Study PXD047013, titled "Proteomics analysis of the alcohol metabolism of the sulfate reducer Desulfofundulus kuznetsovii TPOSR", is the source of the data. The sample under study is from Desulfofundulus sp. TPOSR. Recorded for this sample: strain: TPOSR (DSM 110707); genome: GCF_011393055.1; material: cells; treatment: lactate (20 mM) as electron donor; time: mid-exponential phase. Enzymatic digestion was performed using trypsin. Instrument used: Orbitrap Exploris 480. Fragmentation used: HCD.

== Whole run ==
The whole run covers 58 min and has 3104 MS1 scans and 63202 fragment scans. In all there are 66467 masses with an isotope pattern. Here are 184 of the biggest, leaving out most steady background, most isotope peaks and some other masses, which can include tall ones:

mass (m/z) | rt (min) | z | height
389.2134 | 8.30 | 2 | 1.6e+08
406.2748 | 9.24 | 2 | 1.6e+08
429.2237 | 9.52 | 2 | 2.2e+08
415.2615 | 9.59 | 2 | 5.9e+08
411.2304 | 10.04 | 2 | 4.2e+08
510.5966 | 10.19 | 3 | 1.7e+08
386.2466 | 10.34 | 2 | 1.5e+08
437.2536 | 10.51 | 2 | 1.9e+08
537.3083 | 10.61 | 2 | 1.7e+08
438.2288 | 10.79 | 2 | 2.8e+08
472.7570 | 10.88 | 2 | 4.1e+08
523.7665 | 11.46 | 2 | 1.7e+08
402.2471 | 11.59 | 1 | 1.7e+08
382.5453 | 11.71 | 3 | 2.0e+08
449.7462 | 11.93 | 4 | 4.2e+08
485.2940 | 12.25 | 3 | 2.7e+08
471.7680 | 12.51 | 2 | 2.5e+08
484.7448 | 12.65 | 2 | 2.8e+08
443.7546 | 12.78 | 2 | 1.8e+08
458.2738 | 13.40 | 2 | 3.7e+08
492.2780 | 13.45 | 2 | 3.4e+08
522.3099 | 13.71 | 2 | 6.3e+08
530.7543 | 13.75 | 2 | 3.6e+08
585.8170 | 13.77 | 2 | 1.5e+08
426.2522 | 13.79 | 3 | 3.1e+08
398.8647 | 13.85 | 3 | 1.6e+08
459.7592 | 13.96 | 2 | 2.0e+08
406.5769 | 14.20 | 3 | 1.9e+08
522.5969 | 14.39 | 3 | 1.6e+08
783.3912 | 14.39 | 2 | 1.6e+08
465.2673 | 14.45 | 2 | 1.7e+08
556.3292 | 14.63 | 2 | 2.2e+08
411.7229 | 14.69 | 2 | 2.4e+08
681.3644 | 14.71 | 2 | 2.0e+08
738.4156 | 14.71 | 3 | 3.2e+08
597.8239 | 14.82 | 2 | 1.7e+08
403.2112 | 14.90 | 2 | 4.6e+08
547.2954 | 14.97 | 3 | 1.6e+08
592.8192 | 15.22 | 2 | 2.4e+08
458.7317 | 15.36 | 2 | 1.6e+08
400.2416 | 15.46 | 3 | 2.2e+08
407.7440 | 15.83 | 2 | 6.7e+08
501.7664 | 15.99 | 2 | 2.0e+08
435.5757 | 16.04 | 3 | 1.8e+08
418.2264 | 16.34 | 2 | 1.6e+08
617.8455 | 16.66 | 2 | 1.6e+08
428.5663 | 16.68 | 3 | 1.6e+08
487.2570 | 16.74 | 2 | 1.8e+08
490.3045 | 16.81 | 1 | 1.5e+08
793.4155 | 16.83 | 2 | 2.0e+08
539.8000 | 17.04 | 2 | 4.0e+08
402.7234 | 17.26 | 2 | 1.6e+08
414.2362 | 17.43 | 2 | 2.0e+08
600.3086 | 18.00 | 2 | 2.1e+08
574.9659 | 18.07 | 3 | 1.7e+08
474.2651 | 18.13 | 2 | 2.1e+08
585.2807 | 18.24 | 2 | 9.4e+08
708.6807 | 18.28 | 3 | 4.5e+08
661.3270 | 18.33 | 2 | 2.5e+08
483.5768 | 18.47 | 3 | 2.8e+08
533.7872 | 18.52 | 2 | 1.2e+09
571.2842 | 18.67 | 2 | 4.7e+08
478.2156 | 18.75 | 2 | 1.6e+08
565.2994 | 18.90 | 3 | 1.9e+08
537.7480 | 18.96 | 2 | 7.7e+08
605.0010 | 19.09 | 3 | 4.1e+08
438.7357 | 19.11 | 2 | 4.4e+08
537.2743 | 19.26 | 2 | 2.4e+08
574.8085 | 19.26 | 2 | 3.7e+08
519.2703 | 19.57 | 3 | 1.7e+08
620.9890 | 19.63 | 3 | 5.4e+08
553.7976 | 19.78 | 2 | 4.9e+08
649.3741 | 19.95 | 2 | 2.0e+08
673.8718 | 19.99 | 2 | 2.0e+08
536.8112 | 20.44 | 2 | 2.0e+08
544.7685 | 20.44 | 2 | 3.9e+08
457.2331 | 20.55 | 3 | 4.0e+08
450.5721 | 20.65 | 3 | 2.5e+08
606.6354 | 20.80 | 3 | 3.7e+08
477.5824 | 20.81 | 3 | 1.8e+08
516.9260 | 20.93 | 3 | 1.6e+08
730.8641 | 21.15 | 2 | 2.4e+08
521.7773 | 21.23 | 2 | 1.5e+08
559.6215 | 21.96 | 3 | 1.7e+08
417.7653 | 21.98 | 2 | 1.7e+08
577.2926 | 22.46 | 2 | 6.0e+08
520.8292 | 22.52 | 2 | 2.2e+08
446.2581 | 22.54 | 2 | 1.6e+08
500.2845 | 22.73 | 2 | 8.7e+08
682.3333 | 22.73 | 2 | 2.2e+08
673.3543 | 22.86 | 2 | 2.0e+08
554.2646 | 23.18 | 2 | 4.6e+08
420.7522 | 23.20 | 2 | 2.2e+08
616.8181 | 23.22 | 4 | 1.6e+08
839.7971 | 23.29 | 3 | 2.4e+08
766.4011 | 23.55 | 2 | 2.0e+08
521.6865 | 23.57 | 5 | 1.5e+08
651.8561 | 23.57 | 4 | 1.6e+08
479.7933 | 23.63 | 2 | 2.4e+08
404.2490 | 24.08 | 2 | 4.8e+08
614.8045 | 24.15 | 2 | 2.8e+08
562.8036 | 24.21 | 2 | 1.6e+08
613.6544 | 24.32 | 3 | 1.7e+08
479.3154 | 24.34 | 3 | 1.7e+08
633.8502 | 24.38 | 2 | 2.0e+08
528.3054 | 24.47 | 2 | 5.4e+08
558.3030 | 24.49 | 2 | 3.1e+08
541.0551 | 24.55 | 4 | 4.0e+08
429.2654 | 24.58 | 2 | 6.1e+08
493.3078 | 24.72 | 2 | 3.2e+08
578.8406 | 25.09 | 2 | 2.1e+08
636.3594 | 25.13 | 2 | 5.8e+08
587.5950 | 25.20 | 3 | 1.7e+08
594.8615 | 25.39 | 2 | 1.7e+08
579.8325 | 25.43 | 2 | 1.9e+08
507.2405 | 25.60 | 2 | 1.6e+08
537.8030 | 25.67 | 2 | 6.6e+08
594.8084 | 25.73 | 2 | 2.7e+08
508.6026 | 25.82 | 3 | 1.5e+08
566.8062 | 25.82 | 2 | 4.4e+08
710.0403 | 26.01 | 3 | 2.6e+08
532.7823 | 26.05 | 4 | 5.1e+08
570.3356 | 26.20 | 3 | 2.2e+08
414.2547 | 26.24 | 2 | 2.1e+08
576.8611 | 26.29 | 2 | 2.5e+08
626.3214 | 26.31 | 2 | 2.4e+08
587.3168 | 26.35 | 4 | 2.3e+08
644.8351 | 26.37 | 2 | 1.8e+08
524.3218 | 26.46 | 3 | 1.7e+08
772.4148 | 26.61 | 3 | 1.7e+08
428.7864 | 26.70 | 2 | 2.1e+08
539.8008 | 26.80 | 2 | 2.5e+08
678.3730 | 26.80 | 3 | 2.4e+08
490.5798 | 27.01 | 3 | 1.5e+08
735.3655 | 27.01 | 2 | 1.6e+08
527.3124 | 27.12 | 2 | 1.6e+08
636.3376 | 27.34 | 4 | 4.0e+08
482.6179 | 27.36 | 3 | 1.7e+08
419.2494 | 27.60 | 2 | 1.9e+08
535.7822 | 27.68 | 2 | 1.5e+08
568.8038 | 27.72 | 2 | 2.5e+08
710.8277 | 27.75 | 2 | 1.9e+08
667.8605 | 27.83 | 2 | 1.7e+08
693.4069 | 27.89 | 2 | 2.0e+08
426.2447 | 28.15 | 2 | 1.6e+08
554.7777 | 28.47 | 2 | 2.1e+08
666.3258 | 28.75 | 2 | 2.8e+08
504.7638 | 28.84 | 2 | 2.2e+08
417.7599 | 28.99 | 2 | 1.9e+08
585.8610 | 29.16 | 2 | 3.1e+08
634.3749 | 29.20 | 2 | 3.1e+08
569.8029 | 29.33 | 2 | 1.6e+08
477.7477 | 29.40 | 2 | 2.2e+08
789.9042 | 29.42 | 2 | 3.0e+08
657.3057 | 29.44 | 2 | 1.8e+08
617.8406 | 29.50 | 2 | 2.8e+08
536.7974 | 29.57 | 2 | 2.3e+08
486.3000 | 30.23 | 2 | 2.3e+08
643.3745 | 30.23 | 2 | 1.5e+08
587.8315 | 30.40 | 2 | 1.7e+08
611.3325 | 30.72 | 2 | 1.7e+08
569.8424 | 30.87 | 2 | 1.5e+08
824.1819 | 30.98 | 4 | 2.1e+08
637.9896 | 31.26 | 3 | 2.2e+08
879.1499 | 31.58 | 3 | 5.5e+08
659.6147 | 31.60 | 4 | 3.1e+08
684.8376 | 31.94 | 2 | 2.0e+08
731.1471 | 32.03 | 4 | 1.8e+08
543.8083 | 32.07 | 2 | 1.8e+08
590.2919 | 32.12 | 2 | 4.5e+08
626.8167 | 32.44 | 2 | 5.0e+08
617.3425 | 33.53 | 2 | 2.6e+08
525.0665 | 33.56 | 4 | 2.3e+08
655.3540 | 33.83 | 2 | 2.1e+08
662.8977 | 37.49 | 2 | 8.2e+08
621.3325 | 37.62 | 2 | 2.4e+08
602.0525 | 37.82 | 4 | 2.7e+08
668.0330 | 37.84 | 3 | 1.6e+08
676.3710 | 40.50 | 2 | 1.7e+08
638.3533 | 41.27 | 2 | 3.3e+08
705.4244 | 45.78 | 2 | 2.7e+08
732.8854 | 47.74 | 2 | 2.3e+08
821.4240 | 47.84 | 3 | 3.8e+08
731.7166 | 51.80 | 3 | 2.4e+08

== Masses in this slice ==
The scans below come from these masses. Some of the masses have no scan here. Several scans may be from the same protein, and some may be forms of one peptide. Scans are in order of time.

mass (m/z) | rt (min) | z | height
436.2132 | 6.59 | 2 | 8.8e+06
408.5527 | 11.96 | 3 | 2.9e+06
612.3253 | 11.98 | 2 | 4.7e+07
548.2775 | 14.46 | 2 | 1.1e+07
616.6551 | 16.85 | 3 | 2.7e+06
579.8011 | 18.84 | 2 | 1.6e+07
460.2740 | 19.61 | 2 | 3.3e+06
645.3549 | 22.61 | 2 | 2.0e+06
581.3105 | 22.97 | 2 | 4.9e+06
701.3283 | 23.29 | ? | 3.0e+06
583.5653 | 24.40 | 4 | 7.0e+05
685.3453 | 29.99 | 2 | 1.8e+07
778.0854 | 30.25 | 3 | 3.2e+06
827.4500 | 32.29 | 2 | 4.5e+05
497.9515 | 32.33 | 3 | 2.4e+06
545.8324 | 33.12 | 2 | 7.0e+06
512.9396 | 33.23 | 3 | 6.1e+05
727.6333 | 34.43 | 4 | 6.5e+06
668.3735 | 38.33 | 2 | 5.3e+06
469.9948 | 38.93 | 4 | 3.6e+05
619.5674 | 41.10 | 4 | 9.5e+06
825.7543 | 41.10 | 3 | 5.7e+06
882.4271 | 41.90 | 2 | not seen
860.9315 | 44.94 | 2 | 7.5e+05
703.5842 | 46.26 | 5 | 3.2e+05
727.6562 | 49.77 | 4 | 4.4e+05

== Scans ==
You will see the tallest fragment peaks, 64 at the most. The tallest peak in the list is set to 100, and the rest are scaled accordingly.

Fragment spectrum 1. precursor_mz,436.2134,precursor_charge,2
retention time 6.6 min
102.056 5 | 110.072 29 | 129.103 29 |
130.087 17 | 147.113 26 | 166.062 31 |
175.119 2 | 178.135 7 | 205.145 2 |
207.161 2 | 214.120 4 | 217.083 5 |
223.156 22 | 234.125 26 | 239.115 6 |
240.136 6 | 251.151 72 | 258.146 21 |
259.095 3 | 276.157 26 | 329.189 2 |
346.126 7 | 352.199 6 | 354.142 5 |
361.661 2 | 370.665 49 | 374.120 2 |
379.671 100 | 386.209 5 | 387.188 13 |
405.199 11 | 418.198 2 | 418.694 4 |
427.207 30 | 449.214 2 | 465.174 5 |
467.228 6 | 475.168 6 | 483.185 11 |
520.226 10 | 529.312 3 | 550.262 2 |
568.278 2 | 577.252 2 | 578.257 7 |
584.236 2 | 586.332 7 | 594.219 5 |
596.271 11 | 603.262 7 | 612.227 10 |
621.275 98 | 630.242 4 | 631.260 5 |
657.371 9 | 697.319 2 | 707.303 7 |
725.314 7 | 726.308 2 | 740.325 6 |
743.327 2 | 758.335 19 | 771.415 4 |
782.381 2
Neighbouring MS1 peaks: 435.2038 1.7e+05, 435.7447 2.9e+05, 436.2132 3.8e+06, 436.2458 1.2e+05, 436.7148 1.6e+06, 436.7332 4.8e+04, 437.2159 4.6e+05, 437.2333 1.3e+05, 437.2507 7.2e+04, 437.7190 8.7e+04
ID: LHTDEEK - almost certain
Assignments:
102.056 imm(E)
110.072 imm(H)
129.103 y1-H2O
130.087 y1-NH3
147.113 y1
217.083 int(TD)
223.156 a2
239.115 int(HT)
251.151 b2
258.146 y2-H2O
259.095 int(EE)
276.157 y2
346.126 int(TDE)
352.199 b3
354.142 int(HTD)
370.665 y6-H2O^2
374.120 int(DEE)
379.671 y6^2
387.188 y3-H2O
405.199 y3
427.207 prec-H2O^2
449.214 b4-H2O
467.228 b4
475.168 int(TDEE)
483.185 int(HTDE)
520.226 y4
568.278 a5
578.257 b5-H2O
596.271 b5
603.262 y5-H2O
621.275 y5
697.319 a6
707.303 b6-H2O
725.314 b6
740.325 y6-H2O
758.335 y6

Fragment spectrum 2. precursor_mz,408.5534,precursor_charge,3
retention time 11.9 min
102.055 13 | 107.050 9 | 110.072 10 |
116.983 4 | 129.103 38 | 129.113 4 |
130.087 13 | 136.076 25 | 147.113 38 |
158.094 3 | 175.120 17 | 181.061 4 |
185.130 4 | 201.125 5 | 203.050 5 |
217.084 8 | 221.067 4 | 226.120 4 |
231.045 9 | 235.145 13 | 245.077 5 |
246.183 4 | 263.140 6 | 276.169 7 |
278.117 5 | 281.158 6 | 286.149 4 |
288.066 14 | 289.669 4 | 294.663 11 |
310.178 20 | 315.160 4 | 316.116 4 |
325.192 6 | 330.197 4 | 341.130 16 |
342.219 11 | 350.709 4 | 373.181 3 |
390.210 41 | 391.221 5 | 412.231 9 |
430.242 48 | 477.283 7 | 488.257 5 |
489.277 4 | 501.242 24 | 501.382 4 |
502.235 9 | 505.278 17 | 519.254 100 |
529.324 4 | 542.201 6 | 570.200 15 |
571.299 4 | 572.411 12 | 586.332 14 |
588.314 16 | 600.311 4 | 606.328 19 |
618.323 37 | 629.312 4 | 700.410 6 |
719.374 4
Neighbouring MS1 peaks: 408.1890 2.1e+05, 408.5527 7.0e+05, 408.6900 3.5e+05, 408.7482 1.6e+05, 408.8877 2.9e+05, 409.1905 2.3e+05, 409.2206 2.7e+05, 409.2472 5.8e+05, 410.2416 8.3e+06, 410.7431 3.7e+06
ID: KVNYTVENTR - almost certain
Assignments:
102.055 imm(E)
129.113 imm(R)
136.076 imm(Y)
158.094 y1-NH3
175.120 y1
201.125 int(TV)
276.169 y2
278.117 int(NY)
294.663 b5-H2O^2
325.192 b3-NH3
342.219 b3
373.181 y3-NH3
390.210 y3
477.283 a4
488.257 b4-NH3
501.242 y4-H2O
502.235 y4-NH3
505.278 b4
519.254 y4
588.314 b5-H2O
600.311 y5-H2O
606.328 b5
618.323 y5
719.374 y6

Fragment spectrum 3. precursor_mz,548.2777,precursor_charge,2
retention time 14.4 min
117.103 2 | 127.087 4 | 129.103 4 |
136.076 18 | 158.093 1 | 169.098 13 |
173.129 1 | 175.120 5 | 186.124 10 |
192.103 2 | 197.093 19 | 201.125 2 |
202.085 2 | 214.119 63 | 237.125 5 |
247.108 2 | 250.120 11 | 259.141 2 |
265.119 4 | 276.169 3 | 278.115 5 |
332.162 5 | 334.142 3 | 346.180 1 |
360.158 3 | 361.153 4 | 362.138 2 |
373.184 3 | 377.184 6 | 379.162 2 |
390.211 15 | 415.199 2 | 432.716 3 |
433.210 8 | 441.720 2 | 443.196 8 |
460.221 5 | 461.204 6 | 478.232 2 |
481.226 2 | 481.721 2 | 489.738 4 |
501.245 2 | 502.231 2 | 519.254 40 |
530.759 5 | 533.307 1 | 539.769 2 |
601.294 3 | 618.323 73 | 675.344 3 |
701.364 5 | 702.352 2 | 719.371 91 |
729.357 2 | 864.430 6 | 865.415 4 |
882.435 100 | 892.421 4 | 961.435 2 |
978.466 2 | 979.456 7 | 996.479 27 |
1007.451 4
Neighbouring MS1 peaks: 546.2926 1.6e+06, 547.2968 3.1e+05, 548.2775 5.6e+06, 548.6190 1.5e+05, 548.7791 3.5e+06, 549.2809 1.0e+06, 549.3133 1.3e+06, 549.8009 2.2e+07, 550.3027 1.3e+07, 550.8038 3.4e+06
Against scan 2, the neutral mass is about 128.10 Da lighter. Recurring here: that scan's y1, y2, y3, y4, y5 and y6. Moved by the same mass: scan 2's b3 to 214.119 (b2 here), b4 to 377.184 (b3 here), b5 to 478.232 (b4 here).
ID: VNYTVENTR - almost certain
Assignments:
136.076 imm(Y)
158.093 y1-NH3
173.129 int(TV-CO)
175.120 y1
186.124 a2
197.093 b2-NH3
201.125 int(TV)
214.119 b2
237.125 int(YT-CO)
247.108 int(YT-H2O)
250.120 int(NY-CO)
259.141 y2-NH3
265.119 int(YT)
276.169 y2
278.115 int(NY)
360.158 b3-NH3
361.153 int(NYT-H2O)
373.184 y3-NH3
377.184 b3
379.162 int(NYT)
390.211 y3
432.716 y7-H2O^2
433.210 y7-NH3^2
441.720 y7^2
460.221 b4-H2O
461.204 b4-NH3
478.232 b4
489.738 y8-H2O^2
501.245 y4-H2O
502.231 y4-NH3
519.254 y4
539.769 prec-NH3^2
601.294 y5-NH3
618.323 y5
701.364 y6-H2O
719.371 y6
864.430 y7-H2O
865.415 y7-NH3
882.435 y7
978.466 y8-H2O
979.456 y8-NH3
996.479 y8

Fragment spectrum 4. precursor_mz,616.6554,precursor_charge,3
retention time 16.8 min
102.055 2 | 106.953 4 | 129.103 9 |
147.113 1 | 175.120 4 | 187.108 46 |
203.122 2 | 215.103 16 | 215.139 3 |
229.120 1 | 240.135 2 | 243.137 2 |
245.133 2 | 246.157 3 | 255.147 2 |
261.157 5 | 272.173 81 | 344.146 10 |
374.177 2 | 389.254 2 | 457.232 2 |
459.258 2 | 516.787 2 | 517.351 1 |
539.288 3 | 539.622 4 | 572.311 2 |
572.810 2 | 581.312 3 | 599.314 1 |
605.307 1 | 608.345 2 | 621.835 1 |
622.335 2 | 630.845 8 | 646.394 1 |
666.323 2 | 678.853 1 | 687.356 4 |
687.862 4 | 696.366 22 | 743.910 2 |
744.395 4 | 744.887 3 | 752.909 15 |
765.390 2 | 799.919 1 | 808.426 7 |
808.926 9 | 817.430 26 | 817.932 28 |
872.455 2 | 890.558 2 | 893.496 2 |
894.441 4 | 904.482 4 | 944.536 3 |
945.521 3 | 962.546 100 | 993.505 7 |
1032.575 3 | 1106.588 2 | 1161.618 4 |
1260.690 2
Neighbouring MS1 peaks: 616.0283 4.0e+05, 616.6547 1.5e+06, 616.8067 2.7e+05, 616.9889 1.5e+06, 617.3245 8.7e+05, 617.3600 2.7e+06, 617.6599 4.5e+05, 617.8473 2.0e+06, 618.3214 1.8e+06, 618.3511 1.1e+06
ID: DVEIMVEKEEEKKNK - almost certain
Assignments:
102.055 imm(E)
129.103 y1-H2O
147.113 y1
187.108 a2
215.103 b2
215.139 int(EI-CO)
229.120 int(VE)
243.137 int(EI)
245.133 int(IM)
261.157 y2
344.146 b3
374.177 int(EIM)
389.254 y3
457.232 b4
516.787 y8^2
517.351 y4
572.311 y9-H2O^2
572.810 y9-H2O^2 M+1
581.312 y9^2
621.835 y10-H2O^2
622.335 y10-NH3^2
630.845 y10^2
646.394 y5
687.356 y11-H2O^2
687.862 y11-NH3^2
696.366 y11^2
743.910 y12-H2O^2
744.395 y12-NH3^2
752.909 y12^2
808.426 y13-H2O^2
808.926 y13-NH3^2
817.430 y13^2
817.932 y13^2 M+1
904.482 y7
1032.575 y8
1161.618 y9
1260.690 y10

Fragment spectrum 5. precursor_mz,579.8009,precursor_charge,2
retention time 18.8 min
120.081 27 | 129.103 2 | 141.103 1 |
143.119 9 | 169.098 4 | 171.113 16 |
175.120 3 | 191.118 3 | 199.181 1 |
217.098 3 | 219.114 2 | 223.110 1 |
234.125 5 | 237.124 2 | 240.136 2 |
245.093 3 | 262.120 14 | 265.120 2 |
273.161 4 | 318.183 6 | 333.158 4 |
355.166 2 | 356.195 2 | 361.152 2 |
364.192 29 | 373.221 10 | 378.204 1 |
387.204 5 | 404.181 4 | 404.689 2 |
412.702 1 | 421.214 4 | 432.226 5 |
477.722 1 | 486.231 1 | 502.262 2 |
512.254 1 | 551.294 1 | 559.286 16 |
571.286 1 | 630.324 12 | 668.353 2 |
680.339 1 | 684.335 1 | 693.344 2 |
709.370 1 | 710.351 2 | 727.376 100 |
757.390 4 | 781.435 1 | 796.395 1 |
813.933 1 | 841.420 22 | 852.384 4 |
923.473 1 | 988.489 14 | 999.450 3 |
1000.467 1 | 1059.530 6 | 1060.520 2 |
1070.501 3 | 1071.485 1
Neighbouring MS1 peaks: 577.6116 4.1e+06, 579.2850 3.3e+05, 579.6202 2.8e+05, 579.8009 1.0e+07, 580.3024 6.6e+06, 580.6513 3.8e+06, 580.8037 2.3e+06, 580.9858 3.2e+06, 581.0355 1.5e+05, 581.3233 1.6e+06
ID: VAFNPAGEPTR - almost certain
Assignments:
120.081 imm(F)
141.103 int(PA-CO)
143.119 a2
169.098 int(PA)
171.113 b2
175.120 y1
191.118 int(AF-CO)
219.114 int(AF)
234.125 int(FN-CO)
262.120 int(FN)
318.183 b3
333.158 int(AFN)
356.195 y3-NH3
364.192 y7^2
373.221 y3
412.702 y8-NH3^2
421.214 y8^2
432.226 b4
486.231 y9-NH3^2
502.262 y4
512.254 b5-NH3
559.286 y5
571.286 prec-NH3^2
630.324 y6
709.370 y7-H2O
710.351 y7-NH3
727.376 y7
841.420 y8
988.489 y9
1059.530 y10

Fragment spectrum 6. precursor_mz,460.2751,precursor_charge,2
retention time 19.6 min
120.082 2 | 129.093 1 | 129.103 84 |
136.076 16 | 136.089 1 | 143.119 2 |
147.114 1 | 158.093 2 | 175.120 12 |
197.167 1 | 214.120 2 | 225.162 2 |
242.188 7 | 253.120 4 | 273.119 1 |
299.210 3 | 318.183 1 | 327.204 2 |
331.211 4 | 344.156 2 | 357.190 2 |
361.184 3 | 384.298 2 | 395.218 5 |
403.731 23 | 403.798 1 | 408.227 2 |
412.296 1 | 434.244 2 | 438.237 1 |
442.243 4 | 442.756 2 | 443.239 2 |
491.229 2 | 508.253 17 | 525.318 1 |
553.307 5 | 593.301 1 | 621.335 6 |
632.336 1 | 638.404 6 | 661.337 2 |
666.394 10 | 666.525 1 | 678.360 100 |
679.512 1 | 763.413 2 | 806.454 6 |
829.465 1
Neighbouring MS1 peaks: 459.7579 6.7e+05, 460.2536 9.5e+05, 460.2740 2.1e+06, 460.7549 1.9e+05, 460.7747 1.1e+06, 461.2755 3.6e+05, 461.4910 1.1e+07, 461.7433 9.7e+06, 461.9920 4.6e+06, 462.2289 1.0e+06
ID: LKGIFADR - almost certain
Assignments:
120.082 imm(F)
158.093 y1-NH3
175.120 y1
225.162 b2-NH3
242.188 b2
273.119 y2-NH3
299.210 b3
318.183 int(GIF)
344.156 y3-NH3
361.184 y3
384.298 a4
395.218 y7-NH3^2
403.731 y7^2
412.296 b4
491.229 y4-NH3
508.253 y4
621.335 y5
661.337 y6-NH3
678.360 y6
806.454 y7

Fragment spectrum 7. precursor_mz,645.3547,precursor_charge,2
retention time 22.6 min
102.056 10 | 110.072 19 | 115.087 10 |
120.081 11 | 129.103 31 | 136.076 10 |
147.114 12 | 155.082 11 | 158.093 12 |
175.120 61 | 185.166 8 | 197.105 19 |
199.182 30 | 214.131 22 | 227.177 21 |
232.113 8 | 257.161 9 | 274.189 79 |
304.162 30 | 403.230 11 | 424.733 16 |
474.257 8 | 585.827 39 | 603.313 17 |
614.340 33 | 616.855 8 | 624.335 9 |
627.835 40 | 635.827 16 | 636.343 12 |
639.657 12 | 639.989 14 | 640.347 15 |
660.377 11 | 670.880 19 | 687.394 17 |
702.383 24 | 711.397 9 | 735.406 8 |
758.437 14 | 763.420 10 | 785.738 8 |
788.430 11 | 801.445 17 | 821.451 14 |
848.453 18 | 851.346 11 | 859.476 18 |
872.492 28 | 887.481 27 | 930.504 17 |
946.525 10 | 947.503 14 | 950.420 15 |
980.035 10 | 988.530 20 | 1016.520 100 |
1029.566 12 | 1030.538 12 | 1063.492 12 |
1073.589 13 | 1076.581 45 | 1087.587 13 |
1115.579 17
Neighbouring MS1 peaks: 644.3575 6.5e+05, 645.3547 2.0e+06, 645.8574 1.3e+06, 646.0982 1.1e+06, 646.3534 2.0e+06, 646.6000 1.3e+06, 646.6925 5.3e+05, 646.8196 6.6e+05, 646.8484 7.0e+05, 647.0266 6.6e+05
ID: GRGFAVVAEEVR - almost certain
Assignments:
102.056 imm(E)
120.081 imm(F)
158.093 y1-NH3
175.120 y1
197.105 b2-NH3
214.131 b2
257.161 y2-NH3
274.189 y2
403.230 y3
603.313 y5
636.343 prec-H2O^2
687.394 b7
702.383 y6
758.437 b8
801.445 y7
872.492 y8
887.481 b9
988.530 a10
1016.520 b10
1076.581 y10
1115.579 b11

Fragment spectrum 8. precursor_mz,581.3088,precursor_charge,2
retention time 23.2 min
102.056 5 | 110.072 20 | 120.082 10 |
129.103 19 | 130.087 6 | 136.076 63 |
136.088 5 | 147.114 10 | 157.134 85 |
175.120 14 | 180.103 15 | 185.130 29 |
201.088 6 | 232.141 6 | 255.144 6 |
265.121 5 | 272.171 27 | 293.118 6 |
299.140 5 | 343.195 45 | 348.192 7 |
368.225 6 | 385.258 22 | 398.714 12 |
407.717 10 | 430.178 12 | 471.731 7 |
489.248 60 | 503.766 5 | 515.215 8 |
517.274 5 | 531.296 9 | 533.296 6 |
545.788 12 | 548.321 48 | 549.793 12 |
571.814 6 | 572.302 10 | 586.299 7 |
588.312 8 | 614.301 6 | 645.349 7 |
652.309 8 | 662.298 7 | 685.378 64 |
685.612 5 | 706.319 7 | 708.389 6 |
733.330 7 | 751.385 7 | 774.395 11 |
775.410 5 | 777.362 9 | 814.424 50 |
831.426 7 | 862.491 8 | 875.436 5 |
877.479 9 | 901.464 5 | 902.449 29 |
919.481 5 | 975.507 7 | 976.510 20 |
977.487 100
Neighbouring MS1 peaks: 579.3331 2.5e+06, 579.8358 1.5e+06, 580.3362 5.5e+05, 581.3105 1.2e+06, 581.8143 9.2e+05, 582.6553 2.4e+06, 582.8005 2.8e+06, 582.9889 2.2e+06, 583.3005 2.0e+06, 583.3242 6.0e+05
ID: AIYEHYLPR - almost certain
Assignments:
102.056 imm(E)
110.072 imm(H)
136.076 imm(Y)
157.134 a2
175.120 y1
185.130 b2
255.144 y2-NH3
272.171 y2
343.195 y5^2
348.192 b3
368.225 y3-NH3
385.258 y3
398.714 y6-H2O^2
407.717 y6^2
489.248 y7^2
531.296 y4-NH3
545.788 y8^2
548.321 y4
572.302 prec-H2O^2
586.299 a5
614.301 b5
685.378 y5
777.362 b6
814.424 y6
977.487 y7

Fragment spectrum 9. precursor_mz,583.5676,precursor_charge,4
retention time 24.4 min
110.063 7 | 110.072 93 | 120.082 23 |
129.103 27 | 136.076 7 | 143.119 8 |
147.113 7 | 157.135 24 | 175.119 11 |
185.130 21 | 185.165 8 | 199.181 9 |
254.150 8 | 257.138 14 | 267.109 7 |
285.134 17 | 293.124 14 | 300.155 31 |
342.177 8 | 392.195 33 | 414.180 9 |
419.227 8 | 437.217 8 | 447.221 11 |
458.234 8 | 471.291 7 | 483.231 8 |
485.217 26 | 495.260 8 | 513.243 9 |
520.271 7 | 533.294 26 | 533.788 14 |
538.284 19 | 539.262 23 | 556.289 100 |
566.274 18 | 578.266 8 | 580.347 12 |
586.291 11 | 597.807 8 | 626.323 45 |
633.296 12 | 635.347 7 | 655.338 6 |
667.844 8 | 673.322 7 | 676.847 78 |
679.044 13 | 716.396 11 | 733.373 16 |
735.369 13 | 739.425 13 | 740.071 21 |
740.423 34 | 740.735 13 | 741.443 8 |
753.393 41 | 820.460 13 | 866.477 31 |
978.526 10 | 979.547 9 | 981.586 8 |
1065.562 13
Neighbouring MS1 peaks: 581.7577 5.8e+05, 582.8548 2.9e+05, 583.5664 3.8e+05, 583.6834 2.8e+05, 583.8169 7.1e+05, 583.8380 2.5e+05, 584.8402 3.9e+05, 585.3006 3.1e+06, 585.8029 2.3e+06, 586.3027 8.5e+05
ID: IAGSHSTVLITGESGTGKEIFAR - almost certain
Assignments:
110.072 imm(H)
120.082 imm(F)
157.135 a2
175.119 y1
185.130 b2
533.294 y10^2
597.807 y11^2
626.323 y12^2
635.347 y5
667.844 y13-H2O^2
676.847 y13^2
733.373 y14^2
735.369 b8-H2O
753.393 b8
820.460 y7
866.477 b9
978.526 y9
979.547 b10
1065.562 y10

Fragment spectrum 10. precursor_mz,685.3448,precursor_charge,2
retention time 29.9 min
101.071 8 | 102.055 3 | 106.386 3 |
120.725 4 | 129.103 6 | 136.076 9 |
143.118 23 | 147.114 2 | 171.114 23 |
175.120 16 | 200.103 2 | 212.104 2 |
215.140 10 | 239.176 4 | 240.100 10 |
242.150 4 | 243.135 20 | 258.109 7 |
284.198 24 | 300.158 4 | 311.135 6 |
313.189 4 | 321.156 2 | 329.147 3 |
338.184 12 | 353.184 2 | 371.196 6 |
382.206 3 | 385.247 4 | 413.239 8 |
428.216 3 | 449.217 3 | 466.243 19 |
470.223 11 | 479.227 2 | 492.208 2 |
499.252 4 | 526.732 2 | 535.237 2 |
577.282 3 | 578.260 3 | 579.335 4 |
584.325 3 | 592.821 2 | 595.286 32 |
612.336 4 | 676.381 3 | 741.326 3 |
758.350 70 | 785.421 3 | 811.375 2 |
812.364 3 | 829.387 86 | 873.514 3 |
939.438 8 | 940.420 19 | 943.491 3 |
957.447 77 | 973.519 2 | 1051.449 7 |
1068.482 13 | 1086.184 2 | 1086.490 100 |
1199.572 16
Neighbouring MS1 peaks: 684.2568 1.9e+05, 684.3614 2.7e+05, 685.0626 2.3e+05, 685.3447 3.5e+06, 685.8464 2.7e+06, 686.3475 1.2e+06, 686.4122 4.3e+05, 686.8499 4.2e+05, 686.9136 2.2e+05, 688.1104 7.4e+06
ID: GLIEQAYEQYR - almost certain
Assignments:
101.071 imm(Q)
102.055 imm(E)
136.076 imm(Y)
143.118 a2
171.114 b2
175.120 y1
200.103 int(QA)
215.140 int(IE-CO)
240.100 int(EQ-H2O)
243.135 int(IE)
258.109 int(EQ)
284.198 b3
311.135 int(EQA-H2O)
321.156 y2-NH3
329.147 int(EQA)
338.184 y2
353.184 int(IEQ-H2O)
371.196 int(IEQ)
385.247 a4
413.239 b4
449.217 y3-NH3
466.243 y3
470.223 y7-H2O^2
479.227 y7^2
492.208 int(EQAY)
535.237 y8-NH3^2
578.260 y4-NH3
595.286 y4
612.336 b6
741.326 y5-NH3
758.350 y5
811.375 y6-H2O
812.364 y6-NH3
829.387 y6
939.438 y7-H2O
940.420 y7-NH3
957.447 y7
1068.482 y8-H2O
1086.490 y8
1199.572 y9

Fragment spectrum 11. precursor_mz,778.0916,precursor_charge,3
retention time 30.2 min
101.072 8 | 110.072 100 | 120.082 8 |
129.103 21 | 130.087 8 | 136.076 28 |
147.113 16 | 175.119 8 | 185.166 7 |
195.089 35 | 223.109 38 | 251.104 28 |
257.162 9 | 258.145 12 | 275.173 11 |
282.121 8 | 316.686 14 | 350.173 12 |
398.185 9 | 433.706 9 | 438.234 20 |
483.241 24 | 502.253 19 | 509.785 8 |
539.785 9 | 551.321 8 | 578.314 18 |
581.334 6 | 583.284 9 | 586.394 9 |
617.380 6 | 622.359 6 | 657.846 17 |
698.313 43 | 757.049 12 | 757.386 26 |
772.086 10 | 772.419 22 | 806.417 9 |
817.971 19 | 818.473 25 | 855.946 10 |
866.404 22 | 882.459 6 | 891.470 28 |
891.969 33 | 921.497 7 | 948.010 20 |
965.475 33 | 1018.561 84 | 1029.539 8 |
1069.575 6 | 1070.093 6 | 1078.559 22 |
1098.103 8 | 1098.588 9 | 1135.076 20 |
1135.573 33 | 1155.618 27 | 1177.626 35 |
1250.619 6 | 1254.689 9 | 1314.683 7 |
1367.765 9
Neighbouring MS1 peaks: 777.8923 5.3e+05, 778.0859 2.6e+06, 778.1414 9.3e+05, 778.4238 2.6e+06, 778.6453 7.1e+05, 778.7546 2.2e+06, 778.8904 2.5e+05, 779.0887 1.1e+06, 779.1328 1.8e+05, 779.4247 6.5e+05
ID: HGSTTVDPAVLVHPAEVALYKK - highly likely
Assignments:
110.072 imm(H)
129.103 y1-H2O
130.087 y1-NH3
136.076 imm(Y)
147.113 y1
195.089 b2
282.121 b3
398.185 b8^2
433.706 b9^2
483.241 b10^2
539.785 b11^2
581.334 int(PAEVAL)
583.284 b6
617.380 int(PAVLVH)
657.846 b13^2
698.313 b7
772.086 prec-H2O^3
772.419 prec-NH3^3
806.417 b16^2
855.946 b17^2
866.404 b9
882.459 b18-H2O^2
891.470 b18^2
891.969 b18^2 M+1
948.010 b19^2
965.475 b10
1029.539 b20^2
1078.559 b11
1098.103 y21^2
1177.626 b12
1314.683 b13

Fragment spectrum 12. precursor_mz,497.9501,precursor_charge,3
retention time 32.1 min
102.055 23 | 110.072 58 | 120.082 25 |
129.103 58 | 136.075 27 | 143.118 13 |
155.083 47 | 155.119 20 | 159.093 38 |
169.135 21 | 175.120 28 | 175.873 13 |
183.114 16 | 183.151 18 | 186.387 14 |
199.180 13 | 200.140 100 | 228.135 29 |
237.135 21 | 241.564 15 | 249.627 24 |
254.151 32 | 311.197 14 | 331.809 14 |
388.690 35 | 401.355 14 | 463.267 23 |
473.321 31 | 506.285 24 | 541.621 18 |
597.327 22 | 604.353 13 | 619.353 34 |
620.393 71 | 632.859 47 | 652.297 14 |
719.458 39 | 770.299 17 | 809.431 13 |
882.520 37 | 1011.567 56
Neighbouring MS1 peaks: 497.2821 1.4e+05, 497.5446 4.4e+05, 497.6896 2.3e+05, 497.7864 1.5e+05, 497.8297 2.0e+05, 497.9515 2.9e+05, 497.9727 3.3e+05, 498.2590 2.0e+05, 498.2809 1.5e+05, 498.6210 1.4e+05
ID: NLGPVEYVFAVKR - almost certain
Assignments:
102.055 imm(E)
120.082 imm(F)
136.075 imm(Y)
155.083 int(GP)
175.120 y1
200.140 a2
228.135 b2
254.151 int(GPV)
463.267 b5-H2O
473.321 y4
506.285 y8^2
604.353 y10^2
620.393 y5
632.859 y11^2
719.458 y6
882.520 y7
1011.567 y8

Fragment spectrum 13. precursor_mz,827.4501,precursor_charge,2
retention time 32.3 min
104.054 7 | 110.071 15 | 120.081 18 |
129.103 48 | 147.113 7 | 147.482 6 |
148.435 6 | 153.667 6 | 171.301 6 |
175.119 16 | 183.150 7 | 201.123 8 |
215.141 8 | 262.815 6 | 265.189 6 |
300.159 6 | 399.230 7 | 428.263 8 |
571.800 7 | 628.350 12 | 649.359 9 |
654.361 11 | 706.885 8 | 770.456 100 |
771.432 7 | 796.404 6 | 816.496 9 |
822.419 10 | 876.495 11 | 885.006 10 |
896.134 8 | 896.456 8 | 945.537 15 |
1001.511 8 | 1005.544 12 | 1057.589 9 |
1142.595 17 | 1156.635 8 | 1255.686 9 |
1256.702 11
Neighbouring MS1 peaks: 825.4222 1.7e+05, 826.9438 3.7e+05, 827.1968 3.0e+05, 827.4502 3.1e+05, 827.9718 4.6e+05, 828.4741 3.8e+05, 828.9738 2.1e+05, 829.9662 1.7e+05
ID: IEGVLHEFSTIPGVR - highly likely
Assignments:
110.071 imm(H)
120.081 imm(F)
175.119 y1
215.141 a2
300.159 b3
399.230 b4
428.263 y4
571.800 y10^2
628.350 y11^2
649.359 b6
876.495 y8
1005.544 y9
1142.595 y10
1255.686 y11

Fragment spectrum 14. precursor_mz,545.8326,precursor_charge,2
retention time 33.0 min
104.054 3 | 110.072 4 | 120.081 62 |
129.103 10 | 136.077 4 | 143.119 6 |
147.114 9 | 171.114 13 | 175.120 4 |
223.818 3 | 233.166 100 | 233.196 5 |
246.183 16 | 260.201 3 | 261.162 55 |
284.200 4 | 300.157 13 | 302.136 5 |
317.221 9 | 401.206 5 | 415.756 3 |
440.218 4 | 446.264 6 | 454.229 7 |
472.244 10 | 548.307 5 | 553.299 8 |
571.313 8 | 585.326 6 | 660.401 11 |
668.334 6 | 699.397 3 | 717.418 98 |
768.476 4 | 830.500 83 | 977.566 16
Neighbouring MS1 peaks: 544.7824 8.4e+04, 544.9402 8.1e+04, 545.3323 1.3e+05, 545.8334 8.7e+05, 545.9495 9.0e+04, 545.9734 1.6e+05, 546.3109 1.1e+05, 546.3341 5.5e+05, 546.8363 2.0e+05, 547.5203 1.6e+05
ID: LFIGLTEAVK - almost certain
Assignments:
120.081 imm(F)
129.103 y1-H2O
143.119 int(IG-CO)
147.114 y1
171.114 int(IG)
233.166 a2
246.183 y2
261.162 b2
284.200 int(IGL)
300.157 int(EAV)
302.136 int(TEA)
317.221 y3
401.206 int(GLTE)
415.756 y8^2
446.264 y4
660.401 y6
717.418 y7
830.500 y8
977.566 y9

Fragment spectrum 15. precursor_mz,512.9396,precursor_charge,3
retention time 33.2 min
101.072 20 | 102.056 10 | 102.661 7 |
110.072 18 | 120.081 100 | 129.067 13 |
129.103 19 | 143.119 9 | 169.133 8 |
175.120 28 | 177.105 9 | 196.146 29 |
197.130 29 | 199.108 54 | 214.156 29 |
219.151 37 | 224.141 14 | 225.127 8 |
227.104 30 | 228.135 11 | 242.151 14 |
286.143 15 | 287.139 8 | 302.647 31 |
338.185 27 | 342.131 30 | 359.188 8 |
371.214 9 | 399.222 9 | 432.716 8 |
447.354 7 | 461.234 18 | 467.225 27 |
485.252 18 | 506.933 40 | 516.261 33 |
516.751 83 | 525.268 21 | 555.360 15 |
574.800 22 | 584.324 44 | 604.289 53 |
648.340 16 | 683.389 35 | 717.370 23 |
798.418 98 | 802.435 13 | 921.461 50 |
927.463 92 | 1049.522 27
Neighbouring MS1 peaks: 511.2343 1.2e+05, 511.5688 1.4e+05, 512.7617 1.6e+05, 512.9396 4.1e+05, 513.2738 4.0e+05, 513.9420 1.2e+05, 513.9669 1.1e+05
ID: QIFVQGFLHEYR - almost certain
Assignments:
101.072 a1
102.056 imm(E)
110.072 imm(H)
120.081 imm(F)
175.120 y1
214.156 a2
224.141 b2-H2O
225.127 b2-NH3
228.135 int(VQ)
242.151 b2
302.647 y4^2
338.185 y2
359.188 y5^2
371.214 b3-H2O
461.234 y7^2
467.225 y3
506.933 prec-H2O^3
516.261 y8-H2O^2
516.751 y8-NH3^2
525.268 y8^2
574.800 y9^2
604.289 y4
648.340 y10^2
717.370 y5
802.435 b7-H2O
921.461 y7
1049.522 y8

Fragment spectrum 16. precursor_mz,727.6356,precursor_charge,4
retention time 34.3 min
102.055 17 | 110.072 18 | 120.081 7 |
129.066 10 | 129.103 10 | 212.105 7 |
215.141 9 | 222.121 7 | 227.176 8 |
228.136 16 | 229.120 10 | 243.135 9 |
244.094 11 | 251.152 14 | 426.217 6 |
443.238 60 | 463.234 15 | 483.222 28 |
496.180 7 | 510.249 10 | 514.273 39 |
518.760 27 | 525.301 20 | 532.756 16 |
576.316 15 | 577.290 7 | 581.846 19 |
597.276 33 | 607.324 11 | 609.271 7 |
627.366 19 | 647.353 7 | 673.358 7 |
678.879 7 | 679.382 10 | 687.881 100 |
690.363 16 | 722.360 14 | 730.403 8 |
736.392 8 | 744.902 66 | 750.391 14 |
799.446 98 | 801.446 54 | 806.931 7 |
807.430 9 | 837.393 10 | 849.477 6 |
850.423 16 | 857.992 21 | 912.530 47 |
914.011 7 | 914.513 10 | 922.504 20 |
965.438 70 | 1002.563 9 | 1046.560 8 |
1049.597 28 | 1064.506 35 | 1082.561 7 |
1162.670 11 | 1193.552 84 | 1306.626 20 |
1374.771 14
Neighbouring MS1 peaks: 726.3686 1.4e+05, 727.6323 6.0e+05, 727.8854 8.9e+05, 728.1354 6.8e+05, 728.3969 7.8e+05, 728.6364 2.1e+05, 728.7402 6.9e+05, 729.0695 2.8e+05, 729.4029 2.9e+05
ID: AGDIIHDQDVEILNPDLHIATLAPNGR - almost certain
Assignments:
102.055 imm(E)
110.072 imm(H)
129.066 b2
212.105 int(NP)
215.141 int(TL)
222.121 y4^2
227.176 int(II)
228.136 int(LN)
229.120 int(DI)
243.135 int(EI)
244.094 b3
251.152 int(IH)
426.217 y4-NH3
443.238 y4
463.234 int(PDLH)
483.222 b9^2
496.180 int(HDQD)
514.273 y5
525.301 y10^2
532.756 b10^2
576.316 int(PDLHI)
581.846 y11^2
597.276 b11^2
607.324 b6
627.366 y6
647.353 int(PDLHIA)
678.879 y13-H2O^2
679.382 y13-H2O^2 M+1
687.881 y13^2
722.360 b7
736.392 y14-NH3^2
744.902 y14^2
799.446 y8
801.446 y15^2
849.477 y16-NH3^2
857.992 y16^2
912.530 y9
922.504 y17^2
965.438 b9
1049.597 y10
1064.506 b10
1162.670 y11
1193.552 b11
1306.626 b12
1374.771 y13

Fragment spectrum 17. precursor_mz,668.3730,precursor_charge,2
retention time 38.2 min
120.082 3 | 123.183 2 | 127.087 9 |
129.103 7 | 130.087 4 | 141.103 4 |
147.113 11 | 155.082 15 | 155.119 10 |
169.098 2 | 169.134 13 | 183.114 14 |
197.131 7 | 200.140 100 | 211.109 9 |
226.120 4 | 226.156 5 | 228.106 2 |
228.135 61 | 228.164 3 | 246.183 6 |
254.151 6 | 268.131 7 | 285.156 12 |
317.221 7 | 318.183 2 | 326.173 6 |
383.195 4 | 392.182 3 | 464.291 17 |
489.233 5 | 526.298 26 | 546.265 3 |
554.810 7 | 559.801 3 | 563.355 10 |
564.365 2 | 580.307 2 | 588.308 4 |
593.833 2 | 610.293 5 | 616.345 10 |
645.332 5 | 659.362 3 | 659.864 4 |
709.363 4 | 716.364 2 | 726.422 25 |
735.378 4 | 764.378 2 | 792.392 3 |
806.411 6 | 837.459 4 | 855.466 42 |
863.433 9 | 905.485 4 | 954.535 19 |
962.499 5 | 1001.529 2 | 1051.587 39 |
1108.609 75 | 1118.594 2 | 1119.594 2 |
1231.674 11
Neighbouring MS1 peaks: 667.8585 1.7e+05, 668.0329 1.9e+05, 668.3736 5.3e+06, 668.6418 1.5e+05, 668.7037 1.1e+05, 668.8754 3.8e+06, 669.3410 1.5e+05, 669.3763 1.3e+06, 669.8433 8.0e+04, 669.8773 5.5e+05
Against scan 12, this peptide measures about 156.10 Da lighter. Shared peaks include that scan's b2. Shifted by that mass: that scan's y4 to 317.221 (y3 here), y5 to 464.291 (y4 here), y6 to 563.355 (y5 here), y7 to 726.422 (y6 here), y8 to 855.466 (y7 here).
ID: NLGPVEYVFAVK - almost certain
Assignments:
120.082 imm(F)
127.087 int(GP-CO)
129.103 y1-H2O
130.087 y1-NH3
147.113 y1
155.082 int(GP)
169.134 int(PV-CO)
197.131 int(PV)
200.140 a2
211.109 b2-NH3
228.135 b2
246.183 y2
254.151 int(GPV)
268.131 b3-NH3
285.156 b3
317.221 y3
318.183 int(VFA)
326.173 int(PVE)
383.195 int(GPVE)
392.182 int(VEY)
464.291 y4
489.233 int(PVEY)
526.298 y9^2
554.810 y10^2
563.355 y5
588.308 int(PVEYV)
659.362 prec-H2O^2
659.864 prec-NH3^2
726.422 y6
735.378 int(PVEYVF)
837.459 y7-H2O
855.466 y7
954.535 y8
1051.587 y9
1108.609 y10

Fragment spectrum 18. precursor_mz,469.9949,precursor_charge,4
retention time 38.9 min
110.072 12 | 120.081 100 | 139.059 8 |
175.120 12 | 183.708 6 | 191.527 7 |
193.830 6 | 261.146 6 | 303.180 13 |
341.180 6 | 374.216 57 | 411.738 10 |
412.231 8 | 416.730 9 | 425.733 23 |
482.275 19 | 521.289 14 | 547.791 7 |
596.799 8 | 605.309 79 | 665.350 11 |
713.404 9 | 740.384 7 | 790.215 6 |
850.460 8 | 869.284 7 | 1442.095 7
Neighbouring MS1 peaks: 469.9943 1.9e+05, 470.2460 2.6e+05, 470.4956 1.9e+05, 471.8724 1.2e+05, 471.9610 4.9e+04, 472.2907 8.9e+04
ID: REQVISHLMDFFAQR - almost certain
Assignments:
110.072 imm(H)
120.081 imm(F)
175.120 y1
261.146 y4^2
303.180 y2
374.216 y3
416.730 b7-H2O^2
425.733 b7^2
482.275 b8^2
521.289 y4
547.791 b9^2
596.799 b10-NH3^2
605.309 b10^2
713.404 b6
850.460 b7

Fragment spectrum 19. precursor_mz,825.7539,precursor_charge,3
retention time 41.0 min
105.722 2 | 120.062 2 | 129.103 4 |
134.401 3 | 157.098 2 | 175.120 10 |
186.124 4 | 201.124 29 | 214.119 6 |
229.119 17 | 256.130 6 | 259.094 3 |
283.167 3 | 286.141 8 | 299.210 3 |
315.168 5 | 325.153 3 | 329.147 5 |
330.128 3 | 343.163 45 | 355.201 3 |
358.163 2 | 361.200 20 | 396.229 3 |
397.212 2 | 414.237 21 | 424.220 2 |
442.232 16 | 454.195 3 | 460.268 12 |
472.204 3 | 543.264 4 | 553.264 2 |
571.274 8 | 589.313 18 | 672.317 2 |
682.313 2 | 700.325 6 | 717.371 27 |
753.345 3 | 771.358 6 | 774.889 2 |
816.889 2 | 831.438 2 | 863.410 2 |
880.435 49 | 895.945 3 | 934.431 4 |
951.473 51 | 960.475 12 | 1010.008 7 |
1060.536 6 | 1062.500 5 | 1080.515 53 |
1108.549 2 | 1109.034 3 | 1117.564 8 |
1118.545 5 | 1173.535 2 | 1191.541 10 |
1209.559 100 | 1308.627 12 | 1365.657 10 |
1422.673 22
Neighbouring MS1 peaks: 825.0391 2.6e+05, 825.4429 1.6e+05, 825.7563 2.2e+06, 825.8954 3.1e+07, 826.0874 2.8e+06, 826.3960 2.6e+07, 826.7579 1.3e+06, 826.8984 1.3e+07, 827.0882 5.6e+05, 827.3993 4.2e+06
ID: AGINTVEELIQRNEEDMMKVR - highly likely
Assignments:
175.120 y1
774.889 y12^2
831.438 y13^2
895.945 y14^2
951.473 y15-H2O^2
960.475 y15^2
1010.008 y16^2
1060.536 y17^2
1108.549 y18-H2O^2
1109.034 y18-NH3^2
1117.564 y18^2
Likely interfering peptide: DLGGVEEAYQEVWR [z=2] - b2 229.119, b3 286.141, b4 343.163, y2 361.200, b5 442.232, y3 460.268, b6 571.274, y4 589.313, y5 717.371, b8 771.358, y6 880.435, y8 1080.515, y9 1209.559, y10 1308.627, y11 1365.657, y12 1422.673

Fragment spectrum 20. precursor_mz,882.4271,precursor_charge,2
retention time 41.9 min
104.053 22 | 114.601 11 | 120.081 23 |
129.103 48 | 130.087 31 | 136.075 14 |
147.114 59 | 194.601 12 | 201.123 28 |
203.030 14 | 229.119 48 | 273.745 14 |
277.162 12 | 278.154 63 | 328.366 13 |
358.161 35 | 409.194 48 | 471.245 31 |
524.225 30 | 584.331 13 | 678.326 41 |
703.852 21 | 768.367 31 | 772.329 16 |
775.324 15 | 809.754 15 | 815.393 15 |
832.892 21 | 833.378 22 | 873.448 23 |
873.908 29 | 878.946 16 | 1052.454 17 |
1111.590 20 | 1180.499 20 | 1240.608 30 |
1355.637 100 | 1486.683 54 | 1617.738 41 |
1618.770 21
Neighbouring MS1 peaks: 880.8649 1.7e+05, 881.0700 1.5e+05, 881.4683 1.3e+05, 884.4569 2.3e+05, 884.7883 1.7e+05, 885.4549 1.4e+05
ID: VEELIQRNEEDMMK - almost certain
Assignments:
104.053 imm(M)
129.103 y1-H2O
130.087 y1-NH3
147.114 y1
201.123 a2
229.119 b2
278.154 y2
358.161 b3
409.194 y3
471.245 b4
524.225 y4
584.331 b5
678.326 b11^2
703.852 y11^2
768.367 y12^2
832.892 y13^2
873.908 prec-NH3^2
1052.454 y8
1111.590 b9
1180.499 y9
1240.608 b10
1355.637 b11
1486.683 b12
1617.738 b13

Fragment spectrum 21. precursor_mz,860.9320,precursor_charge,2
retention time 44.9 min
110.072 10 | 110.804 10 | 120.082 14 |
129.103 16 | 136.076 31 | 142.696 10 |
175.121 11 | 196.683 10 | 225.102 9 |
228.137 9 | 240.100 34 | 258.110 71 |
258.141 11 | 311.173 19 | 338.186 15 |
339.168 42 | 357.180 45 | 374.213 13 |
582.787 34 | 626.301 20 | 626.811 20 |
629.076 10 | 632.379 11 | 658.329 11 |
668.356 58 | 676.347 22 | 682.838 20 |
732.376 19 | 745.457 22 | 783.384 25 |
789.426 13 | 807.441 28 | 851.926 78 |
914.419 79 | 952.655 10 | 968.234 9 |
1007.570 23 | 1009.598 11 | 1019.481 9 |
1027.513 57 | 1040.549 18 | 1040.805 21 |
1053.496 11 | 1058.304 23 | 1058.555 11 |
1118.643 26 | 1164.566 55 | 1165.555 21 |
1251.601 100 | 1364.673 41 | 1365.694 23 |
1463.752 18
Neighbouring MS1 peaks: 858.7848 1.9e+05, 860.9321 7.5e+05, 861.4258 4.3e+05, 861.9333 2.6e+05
ID: EQVISHLMDFFAQR - almost certain
Assignments:
110.072 imm(H)
120.082 imm(F)
175.121 y1
228.137 int(QV)
240.100 b2-H2O
258.110 b2
338.186 int(ISH)
339.168 b3-H2O
357.180 b3
374.213 y3
582.787 y9^2
626.301 y10^2
668.356 y5
676.347 b6-H2O
682.838 y11^2
732.376 y12^2
783.384 y6
789.426 b7-H2O
807.441 b7
851.926 prec-H2O^2
914.419 y7
1027.513 y8
1053.496 b9
1164.566 y9
1251.601 y10
1364.673 y11
1463.752 y12

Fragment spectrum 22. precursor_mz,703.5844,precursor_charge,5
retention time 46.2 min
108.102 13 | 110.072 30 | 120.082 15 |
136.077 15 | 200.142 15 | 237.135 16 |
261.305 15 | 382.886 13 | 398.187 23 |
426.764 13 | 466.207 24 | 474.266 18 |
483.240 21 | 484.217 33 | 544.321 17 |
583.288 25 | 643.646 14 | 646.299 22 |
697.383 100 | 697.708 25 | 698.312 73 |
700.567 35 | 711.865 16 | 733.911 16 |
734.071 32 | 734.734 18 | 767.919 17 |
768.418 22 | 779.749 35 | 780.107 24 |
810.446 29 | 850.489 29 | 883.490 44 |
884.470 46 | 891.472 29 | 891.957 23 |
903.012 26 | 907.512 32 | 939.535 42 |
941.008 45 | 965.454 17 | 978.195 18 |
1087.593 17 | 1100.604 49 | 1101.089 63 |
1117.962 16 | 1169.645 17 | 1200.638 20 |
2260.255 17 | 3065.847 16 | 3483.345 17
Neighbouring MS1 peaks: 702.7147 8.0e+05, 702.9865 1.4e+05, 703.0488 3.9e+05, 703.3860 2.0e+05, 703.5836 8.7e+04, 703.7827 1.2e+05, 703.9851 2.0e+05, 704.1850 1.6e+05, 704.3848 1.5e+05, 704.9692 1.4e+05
Compared with scan 11, the neutral mass is about 1181.63 Da heavier. Shared peaks include scan 11's b6, b7, b8^2, b10, b10^2 and b18^2.
ID: HGSTTVDPAVLVHPAEVALYKKLKEVQEEVAR - highly likely
Assignments:
110.072 imm(H)
136.077 imm(Y)
398.187 b8^2
466.207 b5-H2O
474.266 y4
483.240 b10^2
484.217 b5
583.288 b6
698.312 b7
734.071 y19^3
810.446 y13^2
850.489 y22^3
891.472 b18^2
939.535 y25^3
965.454 b10
1087.593 y9
1100.604 y19^2
1200.638 y10

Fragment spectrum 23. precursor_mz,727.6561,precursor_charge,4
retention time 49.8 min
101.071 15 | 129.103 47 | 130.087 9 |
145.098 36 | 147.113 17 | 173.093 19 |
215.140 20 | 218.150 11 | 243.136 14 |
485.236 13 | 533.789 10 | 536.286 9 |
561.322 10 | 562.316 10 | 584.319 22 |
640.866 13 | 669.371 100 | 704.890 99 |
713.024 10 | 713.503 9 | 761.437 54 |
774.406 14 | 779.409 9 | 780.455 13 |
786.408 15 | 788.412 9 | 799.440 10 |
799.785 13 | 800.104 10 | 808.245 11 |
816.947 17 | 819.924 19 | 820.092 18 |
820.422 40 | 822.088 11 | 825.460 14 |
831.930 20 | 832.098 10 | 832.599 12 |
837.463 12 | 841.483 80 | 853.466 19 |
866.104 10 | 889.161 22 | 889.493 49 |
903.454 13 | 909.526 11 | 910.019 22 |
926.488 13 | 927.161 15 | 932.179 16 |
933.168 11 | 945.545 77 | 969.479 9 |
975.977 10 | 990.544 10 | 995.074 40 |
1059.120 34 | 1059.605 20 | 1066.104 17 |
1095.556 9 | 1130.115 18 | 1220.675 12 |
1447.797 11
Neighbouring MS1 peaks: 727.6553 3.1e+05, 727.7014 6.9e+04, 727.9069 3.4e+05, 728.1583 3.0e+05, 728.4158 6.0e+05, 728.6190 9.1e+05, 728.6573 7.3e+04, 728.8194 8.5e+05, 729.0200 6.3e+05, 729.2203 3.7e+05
ID: IEGVLHEFSTIPGVREDVTDIILNLK - highly likely
Assignments:
129.103 y1-H2O
130.087 y1-NH3
147.113 y1
215.140 a2
243.136 b2
561.322 y15^3
713.503 y6
799.440 y21^3
841.483 y15^2
889.161 y24^3
889.493 y24^3 M+1
932.179 y25^3
1095.556 b10-H2O
1130.115 y20^2

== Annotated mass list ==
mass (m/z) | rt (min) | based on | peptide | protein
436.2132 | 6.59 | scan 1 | LHTDEEK | rpoA
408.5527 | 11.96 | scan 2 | KVNYTVENTR | rpoA
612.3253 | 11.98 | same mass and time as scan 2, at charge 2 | KVNYTVENTR | rpoA
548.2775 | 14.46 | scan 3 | VNYTVENTR | rpoA
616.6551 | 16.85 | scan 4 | DVEIMVEKEEEKKNK | rpoA
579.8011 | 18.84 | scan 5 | VAFNPAGEPTR | glyS
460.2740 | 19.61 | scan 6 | LKGIFADR | glyS
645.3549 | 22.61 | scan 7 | GRGFAVVAEEVR | Methyl-accepting chemotaxis protein (A0A1M6GK84)
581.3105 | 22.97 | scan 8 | AIYEHYLPR | glyS
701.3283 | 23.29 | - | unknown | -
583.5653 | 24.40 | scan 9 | IAGSHSTVLITGESGTGKEIFAR | Transcriptional regulator containing PAS, AAA-type ATPase, and DNA-binding Fis domains (A0A1M6AD35)
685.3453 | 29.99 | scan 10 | GLIEQAYEQYR | glyS
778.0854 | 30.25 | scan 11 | HGSTTVDPAVLVHPAEVALYKK | glyS
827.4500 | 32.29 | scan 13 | IEGVLHEFSTIPGVR | rpoA
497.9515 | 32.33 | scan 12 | NLGPVEYVFAVKR | glyS
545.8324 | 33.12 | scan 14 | LFIGLTEAVK | rpoA
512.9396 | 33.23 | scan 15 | QIFVQGFLHEYR | histidine kinase (A0A1M6B299)
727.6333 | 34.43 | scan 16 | AGDIIHDQDVEILNPDLHIATLAPNGR | rpoA
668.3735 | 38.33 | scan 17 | NLGPVEYVFAVK | glyS
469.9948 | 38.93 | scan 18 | REQVISHLMDFFAQR | glyS
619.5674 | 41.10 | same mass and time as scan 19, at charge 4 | AGINTVEELIQRNEEDMMKVR | rpoA
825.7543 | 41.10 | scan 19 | AGINTVEELIQRNEEDMMKVR | rpoA
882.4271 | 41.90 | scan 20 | VEELIQRNEEDMMK | rpoA
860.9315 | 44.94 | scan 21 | EQVISHLMDFFAQR | glyS
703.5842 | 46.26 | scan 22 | HGSTTVDPAVLVHPAEVALYKKLKEVQEEVAR | glyS
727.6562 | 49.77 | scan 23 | IEGVLHEFSTIPGVREDVTDIILNLK | rpoA

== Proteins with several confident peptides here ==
- Scans 1, 2, 3, 4, 13, 14, 16, 19, 20 and 23: 10 peptides of DNA-directed RNA polymerase subunit alpha (rpoA, A0A1M6GAI9, Desulfofundulus thermosubterraneus). These scans cover residues 58-83, 89-95, 109-135, 175-184, 223-247 and 269-289 of its 315 residues.
- Scans 5, 6, 8, 10, 11, 12, 17, 18, 21 and 22: 10 peptides of Glycine--tRNA ligase beta subunit (glyS, A0A1M6A5V4, Desulfofundulus thermosubterraneus). These scans cover residues 79-89, 109-121, 431-439, 504-514, 523-545 and 599-630 of its 701 residues.